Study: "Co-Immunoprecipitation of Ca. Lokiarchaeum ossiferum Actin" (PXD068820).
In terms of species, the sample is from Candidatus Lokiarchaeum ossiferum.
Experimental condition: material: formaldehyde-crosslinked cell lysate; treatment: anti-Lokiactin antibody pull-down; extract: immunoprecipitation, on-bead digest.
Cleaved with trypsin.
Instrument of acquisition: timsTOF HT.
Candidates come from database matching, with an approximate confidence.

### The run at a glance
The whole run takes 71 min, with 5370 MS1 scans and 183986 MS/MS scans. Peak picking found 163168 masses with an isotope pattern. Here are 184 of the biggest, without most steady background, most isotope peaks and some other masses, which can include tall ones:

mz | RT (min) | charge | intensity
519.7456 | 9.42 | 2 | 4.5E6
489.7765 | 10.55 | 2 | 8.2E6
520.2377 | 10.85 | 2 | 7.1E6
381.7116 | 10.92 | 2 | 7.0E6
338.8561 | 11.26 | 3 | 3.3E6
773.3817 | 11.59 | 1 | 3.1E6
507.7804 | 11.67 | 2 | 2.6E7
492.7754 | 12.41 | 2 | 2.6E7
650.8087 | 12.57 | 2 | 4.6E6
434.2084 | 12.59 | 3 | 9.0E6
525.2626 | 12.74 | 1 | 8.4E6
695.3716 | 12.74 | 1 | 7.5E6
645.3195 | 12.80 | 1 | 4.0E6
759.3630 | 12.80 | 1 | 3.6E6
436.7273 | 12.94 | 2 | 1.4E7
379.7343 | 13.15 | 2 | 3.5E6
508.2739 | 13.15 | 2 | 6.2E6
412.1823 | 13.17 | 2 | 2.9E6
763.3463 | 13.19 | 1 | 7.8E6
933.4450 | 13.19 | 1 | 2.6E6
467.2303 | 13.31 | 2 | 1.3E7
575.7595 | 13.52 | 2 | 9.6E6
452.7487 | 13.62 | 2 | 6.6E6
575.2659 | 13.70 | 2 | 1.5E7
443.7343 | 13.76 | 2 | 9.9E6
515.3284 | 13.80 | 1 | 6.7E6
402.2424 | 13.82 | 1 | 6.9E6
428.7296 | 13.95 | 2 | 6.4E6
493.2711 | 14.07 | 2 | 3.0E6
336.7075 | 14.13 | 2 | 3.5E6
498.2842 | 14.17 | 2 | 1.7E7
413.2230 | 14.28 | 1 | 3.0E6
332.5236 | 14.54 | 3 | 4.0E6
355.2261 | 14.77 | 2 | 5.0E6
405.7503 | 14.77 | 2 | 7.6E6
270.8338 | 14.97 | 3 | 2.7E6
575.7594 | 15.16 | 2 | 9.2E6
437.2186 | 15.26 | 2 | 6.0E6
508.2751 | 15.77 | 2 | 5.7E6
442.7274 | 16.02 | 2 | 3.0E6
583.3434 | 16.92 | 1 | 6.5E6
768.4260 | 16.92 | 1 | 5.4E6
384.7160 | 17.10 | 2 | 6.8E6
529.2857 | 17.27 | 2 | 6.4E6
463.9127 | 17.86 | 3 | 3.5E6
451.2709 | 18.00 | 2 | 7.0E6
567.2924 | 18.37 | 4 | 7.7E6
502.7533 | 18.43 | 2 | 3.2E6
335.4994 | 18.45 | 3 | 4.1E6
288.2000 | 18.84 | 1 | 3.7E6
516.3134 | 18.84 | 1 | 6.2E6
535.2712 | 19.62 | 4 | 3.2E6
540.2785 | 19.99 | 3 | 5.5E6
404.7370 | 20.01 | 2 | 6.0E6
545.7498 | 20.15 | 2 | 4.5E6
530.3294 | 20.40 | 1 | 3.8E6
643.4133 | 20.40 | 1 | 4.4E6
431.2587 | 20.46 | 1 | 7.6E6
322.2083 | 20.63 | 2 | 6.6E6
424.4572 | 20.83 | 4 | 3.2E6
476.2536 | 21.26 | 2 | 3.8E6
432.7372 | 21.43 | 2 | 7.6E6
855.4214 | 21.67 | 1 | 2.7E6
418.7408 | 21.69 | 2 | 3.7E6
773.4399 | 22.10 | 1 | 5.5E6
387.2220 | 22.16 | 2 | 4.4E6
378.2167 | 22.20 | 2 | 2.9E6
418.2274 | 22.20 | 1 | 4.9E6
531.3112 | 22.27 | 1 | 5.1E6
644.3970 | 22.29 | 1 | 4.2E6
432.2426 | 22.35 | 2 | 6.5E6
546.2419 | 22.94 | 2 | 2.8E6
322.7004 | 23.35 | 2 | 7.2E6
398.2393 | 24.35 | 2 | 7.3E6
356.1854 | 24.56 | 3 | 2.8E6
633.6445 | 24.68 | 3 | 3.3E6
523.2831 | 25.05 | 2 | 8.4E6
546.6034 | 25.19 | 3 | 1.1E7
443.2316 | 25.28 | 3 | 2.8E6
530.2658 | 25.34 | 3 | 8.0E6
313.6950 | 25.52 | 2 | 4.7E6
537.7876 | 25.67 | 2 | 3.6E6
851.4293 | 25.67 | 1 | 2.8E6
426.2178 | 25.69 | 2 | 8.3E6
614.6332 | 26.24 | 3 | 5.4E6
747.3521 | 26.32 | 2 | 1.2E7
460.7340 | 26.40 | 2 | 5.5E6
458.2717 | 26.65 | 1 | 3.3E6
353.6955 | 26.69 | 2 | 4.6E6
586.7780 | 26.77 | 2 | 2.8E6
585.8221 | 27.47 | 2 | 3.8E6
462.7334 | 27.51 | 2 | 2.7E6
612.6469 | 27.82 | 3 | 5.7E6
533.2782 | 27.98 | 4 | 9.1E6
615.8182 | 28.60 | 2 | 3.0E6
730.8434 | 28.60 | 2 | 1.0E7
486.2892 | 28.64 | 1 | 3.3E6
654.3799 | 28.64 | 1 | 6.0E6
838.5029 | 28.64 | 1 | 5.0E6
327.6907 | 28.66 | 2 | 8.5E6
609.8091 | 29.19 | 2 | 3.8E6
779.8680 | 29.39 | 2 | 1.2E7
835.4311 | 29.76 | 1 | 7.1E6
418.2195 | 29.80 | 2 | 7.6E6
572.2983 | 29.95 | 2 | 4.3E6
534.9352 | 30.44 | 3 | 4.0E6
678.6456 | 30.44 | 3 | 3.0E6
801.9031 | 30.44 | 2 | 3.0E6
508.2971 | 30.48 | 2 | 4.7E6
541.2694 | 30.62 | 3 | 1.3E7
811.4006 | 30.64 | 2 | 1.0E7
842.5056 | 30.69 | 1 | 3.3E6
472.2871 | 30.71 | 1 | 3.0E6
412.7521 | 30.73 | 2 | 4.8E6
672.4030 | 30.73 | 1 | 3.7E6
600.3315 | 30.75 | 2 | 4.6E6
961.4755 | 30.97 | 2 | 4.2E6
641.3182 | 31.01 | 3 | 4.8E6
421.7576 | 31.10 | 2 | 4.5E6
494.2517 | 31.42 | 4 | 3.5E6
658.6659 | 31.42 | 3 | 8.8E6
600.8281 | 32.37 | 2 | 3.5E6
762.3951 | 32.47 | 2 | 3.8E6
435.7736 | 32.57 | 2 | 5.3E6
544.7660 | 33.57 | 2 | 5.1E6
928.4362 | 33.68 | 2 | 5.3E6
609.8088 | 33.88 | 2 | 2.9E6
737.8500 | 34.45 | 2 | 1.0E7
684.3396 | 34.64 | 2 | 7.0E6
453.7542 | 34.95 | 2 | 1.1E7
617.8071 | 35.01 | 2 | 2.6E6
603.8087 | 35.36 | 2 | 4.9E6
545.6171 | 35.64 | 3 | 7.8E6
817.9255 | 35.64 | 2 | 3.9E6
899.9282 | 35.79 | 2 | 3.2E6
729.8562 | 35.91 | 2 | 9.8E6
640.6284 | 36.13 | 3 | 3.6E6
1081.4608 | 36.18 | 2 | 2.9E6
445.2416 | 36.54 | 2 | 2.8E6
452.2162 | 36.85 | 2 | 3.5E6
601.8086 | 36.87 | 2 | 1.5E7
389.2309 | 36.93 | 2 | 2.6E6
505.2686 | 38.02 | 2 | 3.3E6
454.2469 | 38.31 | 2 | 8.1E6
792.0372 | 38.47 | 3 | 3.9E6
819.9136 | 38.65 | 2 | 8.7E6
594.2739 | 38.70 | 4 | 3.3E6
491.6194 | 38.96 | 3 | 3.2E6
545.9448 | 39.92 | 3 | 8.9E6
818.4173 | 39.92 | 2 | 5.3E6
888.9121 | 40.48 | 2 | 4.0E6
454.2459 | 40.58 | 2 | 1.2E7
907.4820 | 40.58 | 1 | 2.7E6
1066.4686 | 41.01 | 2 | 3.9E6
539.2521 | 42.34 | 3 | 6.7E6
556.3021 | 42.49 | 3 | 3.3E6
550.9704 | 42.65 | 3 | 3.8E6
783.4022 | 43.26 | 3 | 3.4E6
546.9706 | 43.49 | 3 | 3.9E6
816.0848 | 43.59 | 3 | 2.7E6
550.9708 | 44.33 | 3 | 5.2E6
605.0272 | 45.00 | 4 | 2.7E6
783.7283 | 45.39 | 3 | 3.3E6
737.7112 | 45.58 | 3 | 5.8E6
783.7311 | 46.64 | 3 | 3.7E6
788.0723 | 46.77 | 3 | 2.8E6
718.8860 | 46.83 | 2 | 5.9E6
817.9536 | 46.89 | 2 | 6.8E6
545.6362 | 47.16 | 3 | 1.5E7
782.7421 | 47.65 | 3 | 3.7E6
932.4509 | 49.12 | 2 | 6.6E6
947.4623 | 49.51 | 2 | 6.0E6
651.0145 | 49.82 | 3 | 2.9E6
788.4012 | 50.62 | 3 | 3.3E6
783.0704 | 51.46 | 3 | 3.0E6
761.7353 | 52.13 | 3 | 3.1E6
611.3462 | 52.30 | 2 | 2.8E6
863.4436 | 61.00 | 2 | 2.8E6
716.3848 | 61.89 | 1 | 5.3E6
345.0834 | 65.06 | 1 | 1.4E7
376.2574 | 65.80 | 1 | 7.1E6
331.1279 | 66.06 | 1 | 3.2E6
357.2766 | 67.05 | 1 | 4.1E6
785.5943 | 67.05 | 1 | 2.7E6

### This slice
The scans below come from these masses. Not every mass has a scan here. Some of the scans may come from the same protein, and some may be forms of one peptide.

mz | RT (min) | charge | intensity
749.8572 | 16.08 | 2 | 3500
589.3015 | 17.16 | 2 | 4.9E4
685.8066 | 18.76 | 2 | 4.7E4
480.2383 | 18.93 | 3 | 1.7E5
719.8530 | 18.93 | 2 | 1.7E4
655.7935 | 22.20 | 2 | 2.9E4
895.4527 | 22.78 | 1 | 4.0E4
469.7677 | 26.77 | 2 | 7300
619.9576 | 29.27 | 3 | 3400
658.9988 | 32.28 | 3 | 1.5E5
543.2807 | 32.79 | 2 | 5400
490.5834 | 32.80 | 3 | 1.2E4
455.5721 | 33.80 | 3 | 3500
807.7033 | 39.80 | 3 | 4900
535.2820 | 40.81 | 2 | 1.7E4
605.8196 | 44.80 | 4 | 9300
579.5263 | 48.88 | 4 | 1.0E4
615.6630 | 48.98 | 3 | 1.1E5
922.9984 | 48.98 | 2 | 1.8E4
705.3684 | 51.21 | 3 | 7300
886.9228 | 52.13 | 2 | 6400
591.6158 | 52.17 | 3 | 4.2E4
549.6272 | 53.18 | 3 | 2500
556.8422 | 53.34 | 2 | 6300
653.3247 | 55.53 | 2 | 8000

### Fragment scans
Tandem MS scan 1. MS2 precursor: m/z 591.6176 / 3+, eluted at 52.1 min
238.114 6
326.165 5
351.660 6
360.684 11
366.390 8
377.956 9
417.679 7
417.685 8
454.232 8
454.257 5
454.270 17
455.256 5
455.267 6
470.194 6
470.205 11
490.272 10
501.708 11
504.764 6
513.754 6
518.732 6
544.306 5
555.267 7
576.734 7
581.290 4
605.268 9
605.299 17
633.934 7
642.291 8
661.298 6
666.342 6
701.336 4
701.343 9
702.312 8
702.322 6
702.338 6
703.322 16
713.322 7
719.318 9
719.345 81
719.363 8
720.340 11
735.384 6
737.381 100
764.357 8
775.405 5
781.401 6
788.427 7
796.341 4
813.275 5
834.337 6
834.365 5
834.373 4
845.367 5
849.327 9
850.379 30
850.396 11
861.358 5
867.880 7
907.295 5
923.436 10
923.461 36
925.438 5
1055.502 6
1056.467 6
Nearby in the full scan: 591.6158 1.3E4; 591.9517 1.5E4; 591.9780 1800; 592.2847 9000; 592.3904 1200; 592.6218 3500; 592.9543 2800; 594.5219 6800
Matches:
- KDPLPDAWMNDFAPR [secure]
Peak assignments: [(351.660, "y6-NH3 2+"), (360.684, "b7-NH3 2+"), (454.270, "b4"), (470.205, "int(PDAW)"), (490.272, "y4"), (518.732, "y8 2+"), (605.299, "y5"), (642.291, "b11 2+"), (666.342, "b6"), (701.336, "y6-H2O"), (702.322, "y6-NH3"), (719.345, "y6"), (719.363, "b7-H2O"), (737.381, "b7"), (850.379, "y7"), (923.461, "b8")]

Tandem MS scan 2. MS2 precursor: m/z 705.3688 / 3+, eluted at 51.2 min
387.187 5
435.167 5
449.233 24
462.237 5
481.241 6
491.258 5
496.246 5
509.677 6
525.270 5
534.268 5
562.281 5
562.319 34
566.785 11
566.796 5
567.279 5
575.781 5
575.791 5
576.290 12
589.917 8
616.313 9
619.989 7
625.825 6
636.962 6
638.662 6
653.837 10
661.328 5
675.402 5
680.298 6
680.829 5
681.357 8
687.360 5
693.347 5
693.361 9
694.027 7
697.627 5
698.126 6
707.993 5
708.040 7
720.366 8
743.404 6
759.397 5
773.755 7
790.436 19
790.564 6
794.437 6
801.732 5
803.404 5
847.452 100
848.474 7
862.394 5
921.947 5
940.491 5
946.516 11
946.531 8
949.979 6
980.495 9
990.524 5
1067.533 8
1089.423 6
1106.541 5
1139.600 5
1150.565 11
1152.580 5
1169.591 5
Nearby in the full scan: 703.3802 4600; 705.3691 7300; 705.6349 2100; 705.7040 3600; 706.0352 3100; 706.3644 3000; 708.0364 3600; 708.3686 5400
Matches:
- SLETHILEGSTVGDILSQSK [secure]
Peak assignments: [(387.187, "int(LEGS)"), (449.233, "y4"), (462.237, "b8 2+"), (481.241, "int(LETH)"), (525.270, "b10-H2O 2+"), (534.268, "b10 2+"), (562.319, "y5"), (575.791, "b11-H2O 2+"), (638.662, "y18 3+"), (653.837, "b13-H2O 2+"), (675.402, "y6"), (681.357, "b6"), (720.366, "b14 2+"), (790.436, "y7"), (794.437, "b7"), (847.452, "y8"), (946.516, "y9"), (980.495, "b9"), (1067.533, "b10"), (1150.565, "b11-H2O")]

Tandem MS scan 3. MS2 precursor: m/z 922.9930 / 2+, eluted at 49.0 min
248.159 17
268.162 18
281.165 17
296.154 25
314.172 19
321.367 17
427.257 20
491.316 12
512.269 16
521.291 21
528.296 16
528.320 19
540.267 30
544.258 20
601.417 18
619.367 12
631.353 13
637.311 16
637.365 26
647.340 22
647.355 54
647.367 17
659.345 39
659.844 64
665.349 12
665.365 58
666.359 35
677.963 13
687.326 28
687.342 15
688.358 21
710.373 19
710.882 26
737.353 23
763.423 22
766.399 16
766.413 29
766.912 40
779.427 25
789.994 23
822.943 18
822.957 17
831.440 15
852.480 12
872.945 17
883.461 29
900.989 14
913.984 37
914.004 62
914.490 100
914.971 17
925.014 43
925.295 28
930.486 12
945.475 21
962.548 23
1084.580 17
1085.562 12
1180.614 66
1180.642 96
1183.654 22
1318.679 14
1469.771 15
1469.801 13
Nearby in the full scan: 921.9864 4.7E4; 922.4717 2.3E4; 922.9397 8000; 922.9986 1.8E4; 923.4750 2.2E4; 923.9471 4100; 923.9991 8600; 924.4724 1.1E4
Matches:
- EAIITHPSLPVFYETK [secure]
Peak assignments: [(248.159, "y2"), (314.172, "b3"), (427.257, "b4"), (521.291, "b10-H2O 2+"), (528.296, "b5"), (540.267, "y4"), (637.365, "a6"), (647.355, "b6-H2O"), (659.345, "y11 2+"), (665.365, "b6"), (687.342, "y5"), (737.353, "int(PVFYET)"), (766.413, "y13 2+"), (766.912, "y13 2+ iso1"), (822.957, "y14 2+"), (831.440, "b8-H2O"), (883.461, "y7"), (913.984, "p-H2O 2+"), (914.490, "p-NH3 2+"), (962.548, "b9"), (1180.614, "y10")]

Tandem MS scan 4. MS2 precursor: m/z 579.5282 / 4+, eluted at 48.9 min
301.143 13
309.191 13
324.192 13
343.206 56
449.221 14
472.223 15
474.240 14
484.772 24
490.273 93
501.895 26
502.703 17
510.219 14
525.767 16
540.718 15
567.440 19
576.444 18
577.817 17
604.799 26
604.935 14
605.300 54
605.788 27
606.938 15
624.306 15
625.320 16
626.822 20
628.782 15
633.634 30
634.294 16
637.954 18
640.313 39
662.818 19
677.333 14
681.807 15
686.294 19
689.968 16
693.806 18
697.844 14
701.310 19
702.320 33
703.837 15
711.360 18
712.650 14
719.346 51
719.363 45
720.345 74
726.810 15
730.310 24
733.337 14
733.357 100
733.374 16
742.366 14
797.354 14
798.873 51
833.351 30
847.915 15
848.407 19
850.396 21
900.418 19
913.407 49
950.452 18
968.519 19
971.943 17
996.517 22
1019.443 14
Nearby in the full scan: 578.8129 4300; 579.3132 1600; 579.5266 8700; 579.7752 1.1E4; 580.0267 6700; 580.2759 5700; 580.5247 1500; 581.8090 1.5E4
Against scan 1, the neutral mass is about 542.25 Da heavier. The peaks in common include that scan's y4, y5, y6 and y7. Shifted by that mass, divided by the ion's charge: that scan's b4 to 996.517 (b9 here), b11 2+ to 913.407 (b16 2+ here).
Matches:
- GAEERKDPLPDAWMNDFAPR [probable]
Peak assignments: [(343.206, "y3"), (490.273, "y4"), (510.219, "y8-NH3 2+"), (604.799, "b11 2+"), (605.300, "y5"), (640.313, "b12 2+"), (702.320, "y6-NH3"), (719.346, "y6"), (733.357, "b13 2+"), (798.873, "b14 2+"), (833.351, "y7-NH3"), (850.396, "y7"), (913.407, "b16 2+"), (996.517, "b9"), (1019.443, "y8-NH3")]

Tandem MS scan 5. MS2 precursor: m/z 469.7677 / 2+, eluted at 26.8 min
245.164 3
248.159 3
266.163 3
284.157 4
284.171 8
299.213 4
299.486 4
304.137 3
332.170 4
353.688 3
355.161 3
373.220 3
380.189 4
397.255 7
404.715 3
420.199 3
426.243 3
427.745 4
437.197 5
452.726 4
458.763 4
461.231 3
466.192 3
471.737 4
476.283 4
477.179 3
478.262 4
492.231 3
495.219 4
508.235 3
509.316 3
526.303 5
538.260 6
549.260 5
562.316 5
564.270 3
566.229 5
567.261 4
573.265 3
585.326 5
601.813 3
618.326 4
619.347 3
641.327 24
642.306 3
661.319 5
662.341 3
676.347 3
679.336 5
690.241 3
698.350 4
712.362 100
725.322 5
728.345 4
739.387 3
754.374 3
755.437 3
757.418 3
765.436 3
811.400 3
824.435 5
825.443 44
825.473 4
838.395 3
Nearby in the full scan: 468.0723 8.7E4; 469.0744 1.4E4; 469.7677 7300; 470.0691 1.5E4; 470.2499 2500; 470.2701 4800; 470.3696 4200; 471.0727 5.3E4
Matches:
- LLADELHK [secure]
Peak assignments: [(266.163, "y2-H2O"), (284.171, "y2"), (397.255, "y3"), (404.715, "y7-NH3 2+"), (495.219, "int(DELH)"), (526.303, "y4"), (641.327, "y5"), (712.362, "y6"), (825.443, "y7")]

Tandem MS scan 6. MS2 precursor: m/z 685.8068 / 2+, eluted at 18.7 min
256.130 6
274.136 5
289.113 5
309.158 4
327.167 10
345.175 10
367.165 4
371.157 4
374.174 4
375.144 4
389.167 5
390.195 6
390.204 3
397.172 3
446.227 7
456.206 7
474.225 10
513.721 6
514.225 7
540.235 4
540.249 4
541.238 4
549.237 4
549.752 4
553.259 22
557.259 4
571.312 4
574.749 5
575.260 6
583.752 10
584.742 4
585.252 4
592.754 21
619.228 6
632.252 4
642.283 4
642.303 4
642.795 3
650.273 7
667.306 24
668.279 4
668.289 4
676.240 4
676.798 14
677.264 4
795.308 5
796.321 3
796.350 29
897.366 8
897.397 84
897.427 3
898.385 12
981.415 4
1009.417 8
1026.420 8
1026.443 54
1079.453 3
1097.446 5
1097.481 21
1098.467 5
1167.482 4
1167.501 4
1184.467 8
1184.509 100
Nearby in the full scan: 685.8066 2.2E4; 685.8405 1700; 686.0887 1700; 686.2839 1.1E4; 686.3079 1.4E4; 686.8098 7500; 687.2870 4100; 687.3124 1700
Matches:
- SVSAETENYNEK [secure]
Peak assignments: [(256.130, "b3-H2O"), (274.136, "b3"), (327.167, "b4-H2O"), (345.175, "b4"), (389.167, "int(SAET)"), (390.195, "y3"), (446.227, "a5"), (456.206, "b5-H2O"), (474.225, "b5"), (513.721, "y8 2+"), (514.225, "y8 2+ iso1"), (540.235, "y9-H2O 2+"), (549.237, "y9 2+"), (553.259, "y4"), (557.259, "b6-H2O"), (575.260, "b6"), (583.752, "y10-H2O 2+"), (592.754, "y10 2+"), (642.283, "y11 2+"), (650.273, "y5-NH3"), (667.306, "y5"), (676.798, "p-H2O 2+"), (796.350, "y6"), (897.397, "y7"), (981.415, "b9"), (1009.417, "y8-NH3"), (1026.443, "y8"), (1079.453, "y9-H2O"), (1097.481, "y9"), (1167.482, "y10-NH3"), (1184.509, "y10")]

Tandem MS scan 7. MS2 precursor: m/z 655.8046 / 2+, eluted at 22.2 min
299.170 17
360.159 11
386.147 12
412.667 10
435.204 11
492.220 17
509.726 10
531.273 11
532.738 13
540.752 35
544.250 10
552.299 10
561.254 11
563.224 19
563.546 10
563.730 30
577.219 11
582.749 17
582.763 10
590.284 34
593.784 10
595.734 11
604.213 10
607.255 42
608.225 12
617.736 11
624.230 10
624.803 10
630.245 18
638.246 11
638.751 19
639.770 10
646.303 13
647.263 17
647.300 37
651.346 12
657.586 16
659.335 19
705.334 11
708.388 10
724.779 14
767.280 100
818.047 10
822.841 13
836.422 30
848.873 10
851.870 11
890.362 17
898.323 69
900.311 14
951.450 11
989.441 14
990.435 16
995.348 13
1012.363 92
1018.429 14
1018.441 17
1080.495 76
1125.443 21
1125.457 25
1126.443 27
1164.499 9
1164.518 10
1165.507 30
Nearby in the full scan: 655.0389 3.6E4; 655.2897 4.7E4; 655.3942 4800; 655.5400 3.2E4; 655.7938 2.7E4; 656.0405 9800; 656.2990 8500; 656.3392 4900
Matches:
- MVEDEREGAFK [probable]
Peak assignments: [(360.159, "b3"), (540.752, "y9 2+"), (582.749, "b10 2+"), (590.284, "y10 2+"), (647.300, "p-NH3 2+"), (836.422, "y7"), (951.450, "y8"), (1080.495, "y9"), (1164.499, "b10")]
Further peaks fit a co-eluting peptide: GQLNMC[+57.0215]DGC[+57.0215]GAK, 2+, precursor 655.77. Ions: b3 299.170, y4 435.204, y5 492.220, b5 544.250, y7 767.280, y8 898.323, y9 1012.363, y10 1125.443

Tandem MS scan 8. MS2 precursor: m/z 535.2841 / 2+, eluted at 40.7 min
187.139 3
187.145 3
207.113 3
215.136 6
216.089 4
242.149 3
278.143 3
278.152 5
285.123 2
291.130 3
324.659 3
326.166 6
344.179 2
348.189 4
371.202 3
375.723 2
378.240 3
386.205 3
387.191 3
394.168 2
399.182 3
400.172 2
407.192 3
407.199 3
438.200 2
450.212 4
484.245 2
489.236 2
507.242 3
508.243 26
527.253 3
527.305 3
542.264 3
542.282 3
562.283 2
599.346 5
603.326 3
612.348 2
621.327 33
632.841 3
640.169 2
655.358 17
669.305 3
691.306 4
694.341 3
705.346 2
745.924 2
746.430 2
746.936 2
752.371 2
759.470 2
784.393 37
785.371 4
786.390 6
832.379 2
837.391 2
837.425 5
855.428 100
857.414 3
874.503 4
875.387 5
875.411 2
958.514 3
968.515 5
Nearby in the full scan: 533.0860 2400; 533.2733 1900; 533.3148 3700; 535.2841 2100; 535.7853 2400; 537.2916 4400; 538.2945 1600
Matches:
- TLAYLTEMK [secure]
Peak assignments: [(187.145, "a2"), (215.136, "b2"), (278.152, "y2"), (344.179, "int(LTE)"), (348.189, "int(LAY)"), (407.199, "y3"), (507.242, "int(YLTE)"), (508.243, "y4"), (603.326, "y5-H2O"), (621.327, "y5"), (784.393, "y6"), (837.425, "y7-H2O"), (855.428, "y7"), (968.515, "y8")]

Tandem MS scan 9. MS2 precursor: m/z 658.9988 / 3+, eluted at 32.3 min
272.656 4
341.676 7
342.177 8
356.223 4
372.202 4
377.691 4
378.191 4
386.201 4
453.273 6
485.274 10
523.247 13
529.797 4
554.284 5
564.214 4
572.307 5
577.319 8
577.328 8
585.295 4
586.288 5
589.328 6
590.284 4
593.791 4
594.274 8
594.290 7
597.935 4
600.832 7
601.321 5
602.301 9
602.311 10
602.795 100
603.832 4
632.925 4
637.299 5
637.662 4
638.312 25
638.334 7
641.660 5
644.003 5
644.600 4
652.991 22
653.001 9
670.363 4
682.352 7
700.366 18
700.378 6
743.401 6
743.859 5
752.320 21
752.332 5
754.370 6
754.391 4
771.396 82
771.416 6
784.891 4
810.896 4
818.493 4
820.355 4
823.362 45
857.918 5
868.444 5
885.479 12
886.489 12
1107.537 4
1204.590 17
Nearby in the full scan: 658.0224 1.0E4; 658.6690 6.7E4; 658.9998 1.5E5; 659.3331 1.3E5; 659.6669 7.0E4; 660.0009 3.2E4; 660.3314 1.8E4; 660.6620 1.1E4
Matches: unidentified

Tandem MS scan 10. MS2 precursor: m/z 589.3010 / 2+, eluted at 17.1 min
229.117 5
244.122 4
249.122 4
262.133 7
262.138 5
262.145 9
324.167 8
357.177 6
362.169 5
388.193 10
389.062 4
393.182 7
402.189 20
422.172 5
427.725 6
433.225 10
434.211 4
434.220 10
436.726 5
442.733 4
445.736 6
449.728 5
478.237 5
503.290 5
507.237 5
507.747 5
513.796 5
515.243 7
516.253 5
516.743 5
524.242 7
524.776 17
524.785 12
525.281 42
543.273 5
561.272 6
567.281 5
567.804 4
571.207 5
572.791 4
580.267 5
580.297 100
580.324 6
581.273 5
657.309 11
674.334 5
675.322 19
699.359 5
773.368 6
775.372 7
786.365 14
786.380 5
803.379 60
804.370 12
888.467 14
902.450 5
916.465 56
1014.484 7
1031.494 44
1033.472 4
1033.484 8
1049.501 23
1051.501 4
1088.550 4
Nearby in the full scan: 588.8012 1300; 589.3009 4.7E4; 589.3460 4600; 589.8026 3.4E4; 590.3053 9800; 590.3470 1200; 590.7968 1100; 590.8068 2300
Matches:
- EFRQNQIDK [secure]
Peak assignments: [(229.117, "int(ID)"), (249.122, "a2"), (262.138, "y2"), (357.177, "int(QID)"), (393.182, "b6-H2O 2+"), (402.189, "b6 2+"), (433.225, "b3"), (442.733, "y7-NH3 2+"), (449.728, "b7-H2O 2+"), (503.290, "y4"), (507.237, "b8-H2O 2+"), (516.253, "b8 2+"), (524.776, "y8 2+"), (543.273, "b4-H2O"), (561.272, "b4"), (580.297, "p-H2O 2+"), (657.309, "b5-H2O"), (675.322, "b5"), (786.365, "b6-NH3"), (803.379, "b6"), (888.467, "a7"), (916.465, "b7"), (1014.484, "b8-NH3"), (1031.494, "b8")]

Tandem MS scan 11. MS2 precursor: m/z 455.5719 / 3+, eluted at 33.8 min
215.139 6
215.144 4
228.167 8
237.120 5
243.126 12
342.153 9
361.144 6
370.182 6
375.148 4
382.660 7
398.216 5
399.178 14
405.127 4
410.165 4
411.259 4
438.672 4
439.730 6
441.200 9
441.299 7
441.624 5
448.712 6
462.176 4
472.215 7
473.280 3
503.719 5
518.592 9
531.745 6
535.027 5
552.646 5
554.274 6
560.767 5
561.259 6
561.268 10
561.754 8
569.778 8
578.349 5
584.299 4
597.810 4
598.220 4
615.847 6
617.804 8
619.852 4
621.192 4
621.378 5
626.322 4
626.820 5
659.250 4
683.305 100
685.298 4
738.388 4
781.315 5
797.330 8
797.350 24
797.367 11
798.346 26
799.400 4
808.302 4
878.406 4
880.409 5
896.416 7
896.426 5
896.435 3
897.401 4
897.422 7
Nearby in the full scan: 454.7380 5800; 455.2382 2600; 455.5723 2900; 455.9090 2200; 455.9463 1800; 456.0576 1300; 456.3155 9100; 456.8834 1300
Matches:
- ILEIVNPNC[+57.0215]HR [secure]
Peak assignments: [(342.153, "y5 2+"), (399.178, "y6 2+"), (448.712, "y7 2+"), (472.215, "y3"), (560.767, "y9-H2O 2+"), (561.259, "y9-NH3 2+"), (569.778, "y9 2+"), (617.804, "y10-NH3 2+"), (626.322, "y10 2+"), (626.820, "y10 2+ iso1"), (683.305, "y5"), (797.350, "y6"), (896.416, "y7")]

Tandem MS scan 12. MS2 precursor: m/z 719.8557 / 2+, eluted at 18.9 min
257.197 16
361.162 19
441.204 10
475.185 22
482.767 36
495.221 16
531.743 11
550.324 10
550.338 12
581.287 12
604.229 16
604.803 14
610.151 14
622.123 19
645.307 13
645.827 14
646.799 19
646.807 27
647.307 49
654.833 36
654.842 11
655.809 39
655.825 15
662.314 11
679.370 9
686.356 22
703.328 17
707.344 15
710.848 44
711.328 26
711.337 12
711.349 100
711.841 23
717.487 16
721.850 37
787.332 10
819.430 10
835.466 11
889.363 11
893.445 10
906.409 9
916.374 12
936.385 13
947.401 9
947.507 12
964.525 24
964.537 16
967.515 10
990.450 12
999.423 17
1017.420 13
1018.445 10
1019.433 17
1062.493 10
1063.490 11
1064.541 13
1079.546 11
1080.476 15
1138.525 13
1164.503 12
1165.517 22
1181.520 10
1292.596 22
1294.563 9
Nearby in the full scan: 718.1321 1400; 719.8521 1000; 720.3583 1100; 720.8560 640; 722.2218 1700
Compared with scan 7, the neutral mass is about 128.10 Da heavier. Recurring here: that scan's b10. Shifted by that mass, divided by the ion's charge: that scan's b10 2+ to 646.799 (b11 2+ here), y7 to 964.525 (y8 here), y8 to 1079.546 (y9 here), y9 2+ to 604.803 (y10 2+ here).
Matches:
- MVEDEREGAFKK [secure]
Peak assignments: [(257.197, "y2-H2O"), (475.185, "b4"), (482.767, "y8 2+"), (550.338, "y5"), (604.229, "b5"), (604.803, "y10 2+"), (645.827, "y11-NH3 2+"), (646.799, "b11 2+"), (679.370, "y6"), (710.848, "p-H2O 2+"), (711.337, "p-NH3 2+"), (835.466, "y7"), (889.363, "b7"), (947.507, "y8-NH3"), (964.525, "y8"), (999.423, "b9-H2O"), (1017.420, "b9"), (1079.546, "y9"), (1164.503, "b10"), (1292.596, "b11")]

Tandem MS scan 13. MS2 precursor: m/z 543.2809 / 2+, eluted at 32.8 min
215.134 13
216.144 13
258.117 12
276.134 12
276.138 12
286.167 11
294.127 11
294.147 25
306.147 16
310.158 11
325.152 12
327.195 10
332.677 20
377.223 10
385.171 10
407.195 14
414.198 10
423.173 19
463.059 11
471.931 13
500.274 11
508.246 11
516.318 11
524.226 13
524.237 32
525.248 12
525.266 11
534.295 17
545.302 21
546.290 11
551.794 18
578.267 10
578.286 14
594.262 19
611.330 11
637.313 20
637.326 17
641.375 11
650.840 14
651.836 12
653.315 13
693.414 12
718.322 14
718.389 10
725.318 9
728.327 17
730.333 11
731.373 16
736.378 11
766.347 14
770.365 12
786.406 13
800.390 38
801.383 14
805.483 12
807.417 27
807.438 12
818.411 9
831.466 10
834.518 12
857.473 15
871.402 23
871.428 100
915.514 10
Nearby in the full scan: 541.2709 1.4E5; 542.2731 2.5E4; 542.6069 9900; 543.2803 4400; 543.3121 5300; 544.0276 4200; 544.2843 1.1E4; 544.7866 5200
Relative to scan 8, the neutral mass is about 15.99 Da heavier. Moved by the same mass: scan 8's y2 to 294.147, y4 to 524.237, y5 to 637.326, y6 to 800.390, y7 to 871.428.
Matches:
- TLAYLTEM[+15.9949]K [secure]
Peak assignments: [(276.138, "y2-H2O"), (294.147, "y2"), (310.158, "y5-H2O 2+"), (524.237, "y4"), (637.326, "y5"), (800.390, "y6"), (871.428, "y7")]

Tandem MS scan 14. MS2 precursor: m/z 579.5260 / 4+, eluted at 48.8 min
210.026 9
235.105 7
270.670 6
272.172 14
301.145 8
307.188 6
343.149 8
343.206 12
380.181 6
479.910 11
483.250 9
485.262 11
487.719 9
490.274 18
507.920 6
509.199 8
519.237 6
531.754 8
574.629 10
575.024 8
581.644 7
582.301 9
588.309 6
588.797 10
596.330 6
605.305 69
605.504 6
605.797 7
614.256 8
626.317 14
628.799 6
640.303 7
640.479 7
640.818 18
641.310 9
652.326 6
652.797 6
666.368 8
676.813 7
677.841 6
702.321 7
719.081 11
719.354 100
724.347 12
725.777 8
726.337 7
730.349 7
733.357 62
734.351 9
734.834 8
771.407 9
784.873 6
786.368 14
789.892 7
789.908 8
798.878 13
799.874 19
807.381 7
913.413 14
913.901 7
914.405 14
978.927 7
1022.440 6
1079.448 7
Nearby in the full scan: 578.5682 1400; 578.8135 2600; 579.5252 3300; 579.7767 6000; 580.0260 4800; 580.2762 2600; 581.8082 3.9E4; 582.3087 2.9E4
The same precursor as scan 4 and at about the same time. The peaks in common include scan 4's b13 2+, b14 2+, b16 2+, y3, y4, y5 and y6.
Matches:
- GAEERKDPLPDAWMNDFAPR [probable]
Peak assignments: [(272.172, "y2"), (343.206, "y3"), (490.274, "y4"), (575.024, "p-H2O 4+"), (605.305, "y5"), (702.321, "y6-NH3"), (719.354, "y6"), (724.347, "b13-H2O 2+"), (733.357, "b13 2+"), (786.368, "b7"), (798.878, "b14 2+"), (913.413, "b16 2+")]

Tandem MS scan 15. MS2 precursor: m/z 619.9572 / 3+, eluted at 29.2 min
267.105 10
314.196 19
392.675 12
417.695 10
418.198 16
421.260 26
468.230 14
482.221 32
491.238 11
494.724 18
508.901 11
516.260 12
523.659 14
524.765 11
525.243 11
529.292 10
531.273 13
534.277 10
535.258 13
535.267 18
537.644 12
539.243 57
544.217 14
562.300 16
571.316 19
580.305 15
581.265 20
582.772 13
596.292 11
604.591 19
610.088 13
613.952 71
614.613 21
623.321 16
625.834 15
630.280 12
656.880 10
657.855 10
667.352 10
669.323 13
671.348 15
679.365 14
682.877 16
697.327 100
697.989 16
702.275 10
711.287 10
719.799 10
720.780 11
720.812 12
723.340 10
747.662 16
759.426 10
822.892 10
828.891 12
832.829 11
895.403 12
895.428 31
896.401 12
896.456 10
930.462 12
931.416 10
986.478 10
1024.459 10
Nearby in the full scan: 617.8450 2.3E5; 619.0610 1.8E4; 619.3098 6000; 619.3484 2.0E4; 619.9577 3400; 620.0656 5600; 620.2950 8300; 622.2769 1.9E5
Matches:
- RETFYHENGTSDFVR [secure]
Peak assignments: [(417.695, "b6 2+"), (421.260, "y3"), (482.221, "b7 2+"), (516.260, "b4-H2O"), (534.277, "b4"), (539.243, "b8 2+"), (544.217, "int(YHEN)"), (581.265, "y10 2+"), (613.952, "p-H2O 3+"), (623.321, "y5"), (697.327, "b5"), (895.428, "y8"), (1024.459, "y9")]

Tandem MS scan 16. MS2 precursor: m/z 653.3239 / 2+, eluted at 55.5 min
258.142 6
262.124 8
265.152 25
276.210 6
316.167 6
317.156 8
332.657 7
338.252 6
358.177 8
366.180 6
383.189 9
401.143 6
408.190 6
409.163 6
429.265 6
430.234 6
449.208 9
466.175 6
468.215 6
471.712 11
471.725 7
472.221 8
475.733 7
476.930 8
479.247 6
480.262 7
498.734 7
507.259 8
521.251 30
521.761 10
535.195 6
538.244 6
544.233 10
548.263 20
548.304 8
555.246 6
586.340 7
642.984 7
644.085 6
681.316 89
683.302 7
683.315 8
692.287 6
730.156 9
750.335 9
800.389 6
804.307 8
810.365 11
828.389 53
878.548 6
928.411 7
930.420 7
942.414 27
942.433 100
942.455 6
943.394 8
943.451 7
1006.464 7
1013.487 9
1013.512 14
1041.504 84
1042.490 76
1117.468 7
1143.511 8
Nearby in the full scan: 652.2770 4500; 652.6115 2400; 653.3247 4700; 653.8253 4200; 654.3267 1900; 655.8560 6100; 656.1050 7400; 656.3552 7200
Matches:
- HIIDSDFNVFV [probable]
Peak assignments: [(265.152, "y2"), (471.725, "b8 2+"), (521.251, "b9 2+"), (681.316, "b6"), (800.389, "a7"), (810.365, "b7-H2O"), (828.389, "b7"), (942.414, "y8"), (942.433, "b8"), (1041.504, "b9")]

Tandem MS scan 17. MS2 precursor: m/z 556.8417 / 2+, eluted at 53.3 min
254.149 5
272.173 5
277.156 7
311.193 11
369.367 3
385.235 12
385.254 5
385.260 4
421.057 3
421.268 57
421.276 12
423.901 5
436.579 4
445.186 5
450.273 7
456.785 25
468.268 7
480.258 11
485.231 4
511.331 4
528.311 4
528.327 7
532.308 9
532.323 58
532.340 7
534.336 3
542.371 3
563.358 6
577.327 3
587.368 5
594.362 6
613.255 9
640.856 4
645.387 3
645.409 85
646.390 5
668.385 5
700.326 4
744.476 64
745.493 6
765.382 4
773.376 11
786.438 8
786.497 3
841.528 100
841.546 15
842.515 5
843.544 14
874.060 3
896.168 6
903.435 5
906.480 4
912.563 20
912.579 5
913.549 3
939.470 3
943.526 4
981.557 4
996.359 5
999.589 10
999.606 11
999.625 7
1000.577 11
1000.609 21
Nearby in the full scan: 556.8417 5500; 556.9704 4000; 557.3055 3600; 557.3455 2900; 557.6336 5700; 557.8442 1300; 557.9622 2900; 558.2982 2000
Matches:
- ISAPVLFIPR [secure]
Peak assignments: [(254.149, "b3-H2O"), (272.173, "y2"), (385.254, "y3"), (421.268, "y7 2+"), (450.273, "b5-H2O"), (456.785, "y8 2+"), (532.323, "y4"), (563.358, "b6-H2O"), (645.409, "y5"), (744.476, "y6"), (841.528, "b8"), (912.563, "y8"), (999.606, "y9")]

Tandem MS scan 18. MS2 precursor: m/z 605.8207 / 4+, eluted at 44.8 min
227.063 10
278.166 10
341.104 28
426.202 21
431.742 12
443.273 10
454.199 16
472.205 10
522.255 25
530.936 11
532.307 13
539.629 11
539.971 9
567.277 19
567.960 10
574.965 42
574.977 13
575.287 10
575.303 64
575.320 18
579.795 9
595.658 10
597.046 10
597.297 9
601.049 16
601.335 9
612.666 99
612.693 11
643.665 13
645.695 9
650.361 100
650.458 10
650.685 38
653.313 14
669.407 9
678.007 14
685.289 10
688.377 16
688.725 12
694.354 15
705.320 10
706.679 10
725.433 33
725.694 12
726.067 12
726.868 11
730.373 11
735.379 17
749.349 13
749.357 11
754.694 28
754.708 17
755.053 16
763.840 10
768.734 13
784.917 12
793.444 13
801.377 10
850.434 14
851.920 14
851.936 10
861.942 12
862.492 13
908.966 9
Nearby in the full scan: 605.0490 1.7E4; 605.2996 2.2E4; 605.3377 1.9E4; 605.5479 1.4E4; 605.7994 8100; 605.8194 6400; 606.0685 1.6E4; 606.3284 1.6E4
Matches:
- EDNLLIPRDEYLSHGIHIGTK [probable]
Peak assignments: [(278.166, "y5 2+"), (454.199, "b4-H2O"), (472.205, "b4"), (567.277, "b5-H2O"), (574.965, "y15 3+"), (575.303, "y15 3+ iso1"), (612.666, "y16 3+"), (650.361, "y17 3+"), (725.433, "y7"), (726.067, "y19 3+"), (726.868, "y13-NH3 2+"), (735.379, "y13 2+"), (861.942, "y15 2+"), (862.492, "y8")]

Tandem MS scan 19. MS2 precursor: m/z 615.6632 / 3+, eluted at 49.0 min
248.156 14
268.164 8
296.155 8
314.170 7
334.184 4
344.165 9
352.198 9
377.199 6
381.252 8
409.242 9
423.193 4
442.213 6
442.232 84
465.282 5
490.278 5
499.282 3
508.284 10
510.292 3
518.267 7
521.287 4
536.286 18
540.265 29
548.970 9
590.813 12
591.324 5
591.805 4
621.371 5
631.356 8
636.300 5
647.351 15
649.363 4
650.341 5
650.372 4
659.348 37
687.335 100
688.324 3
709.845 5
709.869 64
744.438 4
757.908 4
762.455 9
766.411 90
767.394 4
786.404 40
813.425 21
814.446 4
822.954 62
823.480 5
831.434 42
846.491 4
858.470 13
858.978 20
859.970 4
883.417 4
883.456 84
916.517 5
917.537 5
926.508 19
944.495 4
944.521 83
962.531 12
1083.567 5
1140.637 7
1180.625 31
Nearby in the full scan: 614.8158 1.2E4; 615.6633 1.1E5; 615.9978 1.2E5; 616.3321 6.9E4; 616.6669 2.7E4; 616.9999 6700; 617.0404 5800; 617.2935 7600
The same neutral mass as scan 3, at another charge and at about the same time. Shared peaks include scan 3's y2, y4, y5, y7, y10, y11 2+, y13 2+ and y14 2+.
Matches:
- EAIITHPSLPVFYETK [secure]
Peak assignments: [(248.156, "y2"), (314.170, "b3"), (334.184, "int(ITH-H2O)"), (352.198, "int(ITH)"), (377.199, "y3"), (409.242, "b4-H2O"), (442.232, "y7 2+"), (465.282, "int(IITH)"), (510.292, "b5-H2O"), (521.287, "b10-H2O 2+"), (540.265, "y4"), (548.970, "y14 3+"), (590.813, "y10 2+"), (636.300, "int(PVFYE)"), (647.351, "b6-H2O"), (650.341, "y11-H2O 2+"), (659.348, "y11 2+"), (687.335, "y5"), (709.869, "y12 2+"), (757.908, "y13-NH3 2+"), (766.411, "y13 2+"), (786.404, "y6"), (814.446, "y14-NH3 2+"), (822.954, "y14 2+"), (831.434, "b8-H2O"), (858.470, "y15 2+"), (858.978, "y15 2+ iso1"), (883.456, "y7"), (944.521, "b9-H2O"), (962.531, "b9"), (1083.567, "y9"), (1140.637, "b11-H2O"), (1180.625, "y10")]

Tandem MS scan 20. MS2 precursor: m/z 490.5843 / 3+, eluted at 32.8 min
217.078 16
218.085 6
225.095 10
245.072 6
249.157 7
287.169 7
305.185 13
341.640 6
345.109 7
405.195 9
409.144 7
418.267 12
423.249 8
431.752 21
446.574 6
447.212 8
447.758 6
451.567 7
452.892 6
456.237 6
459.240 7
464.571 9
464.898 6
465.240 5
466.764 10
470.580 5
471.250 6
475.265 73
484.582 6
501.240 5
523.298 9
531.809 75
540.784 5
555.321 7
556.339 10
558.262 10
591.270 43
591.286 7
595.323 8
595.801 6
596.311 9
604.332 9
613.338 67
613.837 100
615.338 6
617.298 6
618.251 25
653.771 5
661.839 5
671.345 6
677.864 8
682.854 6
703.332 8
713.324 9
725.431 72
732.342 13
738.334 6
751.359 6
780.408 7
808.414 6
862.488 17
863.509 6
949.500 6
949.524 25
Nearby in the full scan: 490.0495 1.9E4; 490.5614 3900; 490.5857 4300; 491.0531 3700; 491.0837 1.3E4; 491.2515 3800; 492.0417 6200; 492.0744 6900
Matches:
- DEYLSHGIHIGTK [secure]
Peak assignments: [(245.072, "b2"), (287.169, "y3-H2O"), (305.185, "y3"), (418.267, "y4"), (431.752, "y8 2+"), (475.265, "y9 2+"), (484.582, "p-H2O 3+"), (523.298, "y10-NH3 2+"), (531.809, "y10 2+"), (555.321, "y5"), (604.332, "y11-H2O 2+"), (613.338, "y11 2+"), (613.837, "y11 2+ iso1"), (677.864, "y12 2+"), (725.431, "y7"), (862.488, "y8"), (949.524, "y9")]

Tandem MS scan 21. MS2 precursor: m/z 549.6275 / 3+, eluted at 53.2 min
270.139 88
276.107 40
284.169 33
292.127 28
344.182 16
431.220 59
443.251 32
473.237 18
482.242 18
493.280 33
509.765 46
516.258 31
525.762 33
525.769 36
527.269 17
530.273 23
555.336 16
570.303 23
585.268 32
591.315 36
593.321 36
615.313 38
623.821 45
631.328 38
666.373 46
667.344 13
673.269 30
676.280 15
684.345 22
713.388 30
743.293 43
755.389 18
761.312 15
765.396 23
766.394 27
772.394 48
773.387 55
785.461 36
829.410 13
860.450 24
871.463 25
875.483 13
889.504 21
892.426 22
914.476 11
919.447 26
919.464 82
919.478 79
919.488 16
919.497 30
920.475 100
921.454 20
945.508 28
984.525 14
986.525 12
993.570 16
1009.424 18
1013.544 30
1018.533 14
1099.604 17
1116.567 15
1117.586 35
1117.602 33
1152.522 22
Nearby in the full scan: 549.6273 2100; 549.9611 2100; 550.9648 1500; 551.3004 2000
Matches:
- VSTLEVVFSSLHSGGK [probable]
Peak assignments: [(270.139, "b3-H2O"), (344.182, "int(TLE)"), (443.251, "int(TLEV)"), (509.765, "y10 2+"), (530.273, "b5"), (615.313, "y12-NH3 2+"), (623.821, "y12 2+"), (667.344, "y7-H2O"), (765.396, "y15-H2O 2+"), (772.394, "y8"), (875.483, "b8"), (919.464, "y9"), (1018.533, "y10"), (1099.604, "y11-H2O"), (1117.602, "y11")]

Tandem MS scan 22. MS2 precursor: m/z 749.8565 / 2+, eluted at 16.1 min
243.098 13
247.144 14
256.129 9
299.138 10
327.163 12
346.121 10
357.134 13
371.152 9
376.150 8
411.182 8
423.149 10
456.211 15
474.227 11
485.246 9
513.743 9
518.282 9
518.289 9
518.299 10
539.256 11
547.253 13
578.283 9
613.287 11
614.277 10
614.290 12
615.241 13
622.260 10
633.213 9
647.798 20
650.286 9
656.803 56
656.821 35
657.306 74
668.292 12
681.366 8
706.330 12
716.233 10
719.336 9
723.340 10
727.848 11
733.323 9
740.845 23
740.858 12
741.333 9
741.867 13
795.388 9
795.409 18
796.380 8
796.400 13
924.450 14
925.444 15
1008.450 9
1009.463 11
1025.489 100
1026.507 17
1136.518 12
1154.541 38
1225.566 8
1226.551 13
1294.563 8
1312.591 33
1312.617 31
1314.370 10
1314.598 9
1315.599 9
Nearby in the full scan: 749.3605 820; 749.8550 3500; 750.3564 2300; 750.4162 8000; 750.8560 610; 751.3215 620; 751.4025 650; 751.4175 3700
Compared with scan 6, this peptide measures about 128.10 Da heavier. Shared peaks include that scan's b5. Moved by the same mass: scan 6's y3 to 518.289 (y4 here), y4 to 681.366 (y5 here), y5 to 795.409 (y6 here), y6 to 924.450 (y7 here), y7 to 1025.489 (y8 here).
Matches:
- SVSAETENYNEKK [secure]
Peak assignments: [(256.129, "b3-H2O"), (327.163, "b4-H2O"), (456.211, "b5-H2O"), (474.227, "b5"), (518.289, "y4"), (613.287, "y10 2+"), (647.798, "y11-H2O 2+"), (656.803, "y11 2+"), (657.306, "y11 2+ iso1"), (668.292, "b12-NH3 2+"), (681.366, "y5"), (706.330, "y12 2+"), (740.845, "p-H2O 2+"), (741.333, "p-NH3 2+"), (795.409, "y6"), (924.450, "y7"), (1008.450, "y8-NH3"), (1025.489, "y8"), (1136.518, "y9-H2O"), (1154.541, "y9"), (1225.566, "y10"), (1312.591, "y11")]

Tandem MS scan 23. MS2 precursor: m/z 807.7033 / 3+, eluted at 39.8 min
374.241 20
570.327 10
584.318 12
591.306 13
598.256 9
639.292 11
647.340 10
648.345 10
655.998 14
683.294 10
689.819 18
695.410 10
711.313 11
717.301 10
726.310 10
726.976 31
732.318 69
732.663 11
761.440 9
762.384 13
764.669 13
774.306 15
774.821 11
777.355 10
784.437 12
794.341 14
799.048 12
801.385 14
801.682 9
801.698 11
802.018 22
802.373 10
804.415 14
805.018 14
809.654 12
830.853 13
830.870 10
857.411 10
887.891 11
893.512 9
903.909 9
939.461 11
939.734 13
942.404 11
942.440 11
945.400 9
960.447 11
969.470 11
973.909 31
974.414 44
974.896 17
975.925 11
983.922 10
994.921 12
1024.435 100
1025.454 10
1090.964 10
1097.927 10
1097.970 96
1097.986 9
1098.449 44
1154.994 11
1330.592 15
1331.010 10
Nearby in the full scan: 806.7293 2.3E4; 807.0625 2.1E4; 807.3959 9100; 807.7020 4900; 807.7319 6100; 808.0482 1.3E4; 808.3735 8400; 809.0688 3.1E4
Matches:
- ILFTGDNLNAEHADNSGC[+57.0215]M[+15.9949]LGR [probable]
Peak assignments: [(374.241, "b3"), (647.340, "b6"), (683.294, "y19 3+"), (717.301, "y13 2+"), (732.318, "y20 3+"), (801.698, "p-H2O 3+"), (802.018, "p-NH3 3+"), (830.870, "y15 2+"), (887.891, "y16 2+"), (945.400, "y17 2+"), (973.909, "y18 2+"), (974.414, "y18 2+ iso1"), (1024.435, "y19 2+"), (1097.970, "y20 2+")]

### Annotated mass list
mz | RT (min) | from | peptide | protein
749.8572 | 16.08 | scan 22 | SVSAETENYNEKK | rps2
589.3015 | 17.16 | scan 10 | EFRQNQIDK | Metallo-beta-lactamase domain-containing protein (A0ABY6HPD5)
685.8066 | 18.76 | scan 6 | SVSAETENYNEK | rps2
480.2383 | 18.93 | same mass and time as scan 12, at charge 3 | MVEDEREGAFKK | Metallo-beta-lactamase domain-containing protein (A0ABY6HPD5)
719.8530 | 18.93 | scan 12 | MVEDEREGAFKK | Metallo-beta-lactamase domain-containing protein (A0ABY6HPD5)
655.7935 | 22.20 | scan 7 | MVEDEREGAFK | Metallo-beta-lactamase domain-containing protein (A0ABY6HPD5)
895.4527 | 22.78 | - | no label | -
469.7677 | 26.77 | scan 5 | LLADELHK | DNA topoisomerase (ATP-hydrolyzing) (A0ABY6I0S3)
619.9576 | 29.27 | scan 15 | RETFYHENGTSDFVR | DNA topoisomerase (ATP-hydrolyzing) (A0ABY6I0S3)
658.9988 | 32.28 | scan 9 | no label | -
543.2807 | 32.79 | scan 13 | TLAYLTEM[+15.9949]K | Metallo-beta-lactamase domain-containing protein (A0ABY6HPD5)
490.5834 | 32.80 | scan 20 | DEYLSHGIHIGTK | rps2
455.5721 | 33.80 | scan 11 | ILEIVNPNC[+57.0215]HR | Uncharacterized protein (A0ABY6HQQ5)
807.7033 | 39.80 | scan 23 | ILFTGDNLNAEHADNSGC[+57.0215]M[+15.9949]LGR | Metallo-beta-lactamase domain-containing protein (A0ABY6HPD5)
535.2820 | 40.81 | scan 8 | TLAYLTEMK | Metallo-beta-lactamase domain-containing protein (A0ABY6HPD5)
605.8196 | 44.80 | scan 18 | EDNLLIPRDEYLSHGIHIGTK | rps2
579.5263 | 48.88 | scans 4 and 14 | GAEERKDPLPDAWMNDFAPR | Metallo-beta-lactamase domain-containing protein (A0ABY6HPD5)
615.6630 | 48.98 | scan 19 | EAIITHPSLPVFYETK | Metallo-beta-lactamase domain-containing protein (A0ABY6HPD5)
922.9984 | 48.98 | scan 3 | EAIITHPSLPVFYETK | Metallo-beta-lactamase domain-containing protein (A0ABY6HPD5)
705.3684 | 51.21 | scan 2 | SLETHILEGSTVGDILSQSK | Uncharacterized protein (A0ABY6HQQ5)
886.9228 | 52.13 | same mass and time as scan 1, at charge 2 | KDPLPDAWMNDFAPR | Metallo-beta-lactamase domain-containing protein (A0ABY6HPD5)
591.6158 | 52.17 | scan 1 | KDPLPDAWMNDFAPR | Metallo-beta-lactamase domain-containing protein (A0ABY6HPD5)
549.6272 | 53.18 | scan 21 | VSTLEVVFSSLHSGGK | DNA topoisomerase (ATP-hydrolyzing) (A0ABY6I0S3)
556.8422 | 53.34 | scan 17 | ISAPVLFIPR | Uncharacterized protein (A0ABY6HQQ5)
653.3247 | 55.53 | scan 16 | HIIDSDFNVFV | Metallo-beta-lactamase domain-containing protein (A0ABY6HPD5)

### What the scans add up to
- Scans 1, 3, 4, 7, 8, 10, 12, 13, 14, 16, 19 and 23: 9 peptides of Metallo-beta-lactamase domain-containing protein (NEF87_001675, A0ABY6HPD5). These scans cover residues 100-120, 124-143, 196-217, 227-237, 252-260 and 274-289 of its 312 residues.
- Scans 2, 11 and 17: 3 peptides of Uncharacterized protein (NEF87_001181, A0ABY6HQQ5). These scans cover residues 9-28, 96-106 and 239-248 of its 281 residues.
- Scans 5, 15 and 21: 3 peptides of DNA topoisomerase (ATP-hydrolyzing) (NEF87_004584, A0ABY6I0S3). These scans cover residues 109-124, 242-256 and 595-602 of its 685 residues.
- Scans 6, 18, 20 and 22: 4 peptides of Small ribosomal subunit protein uS2 (rps2, A0ABY6I038). These scans cover residues 34-54 and 234-246 of its 252 residues.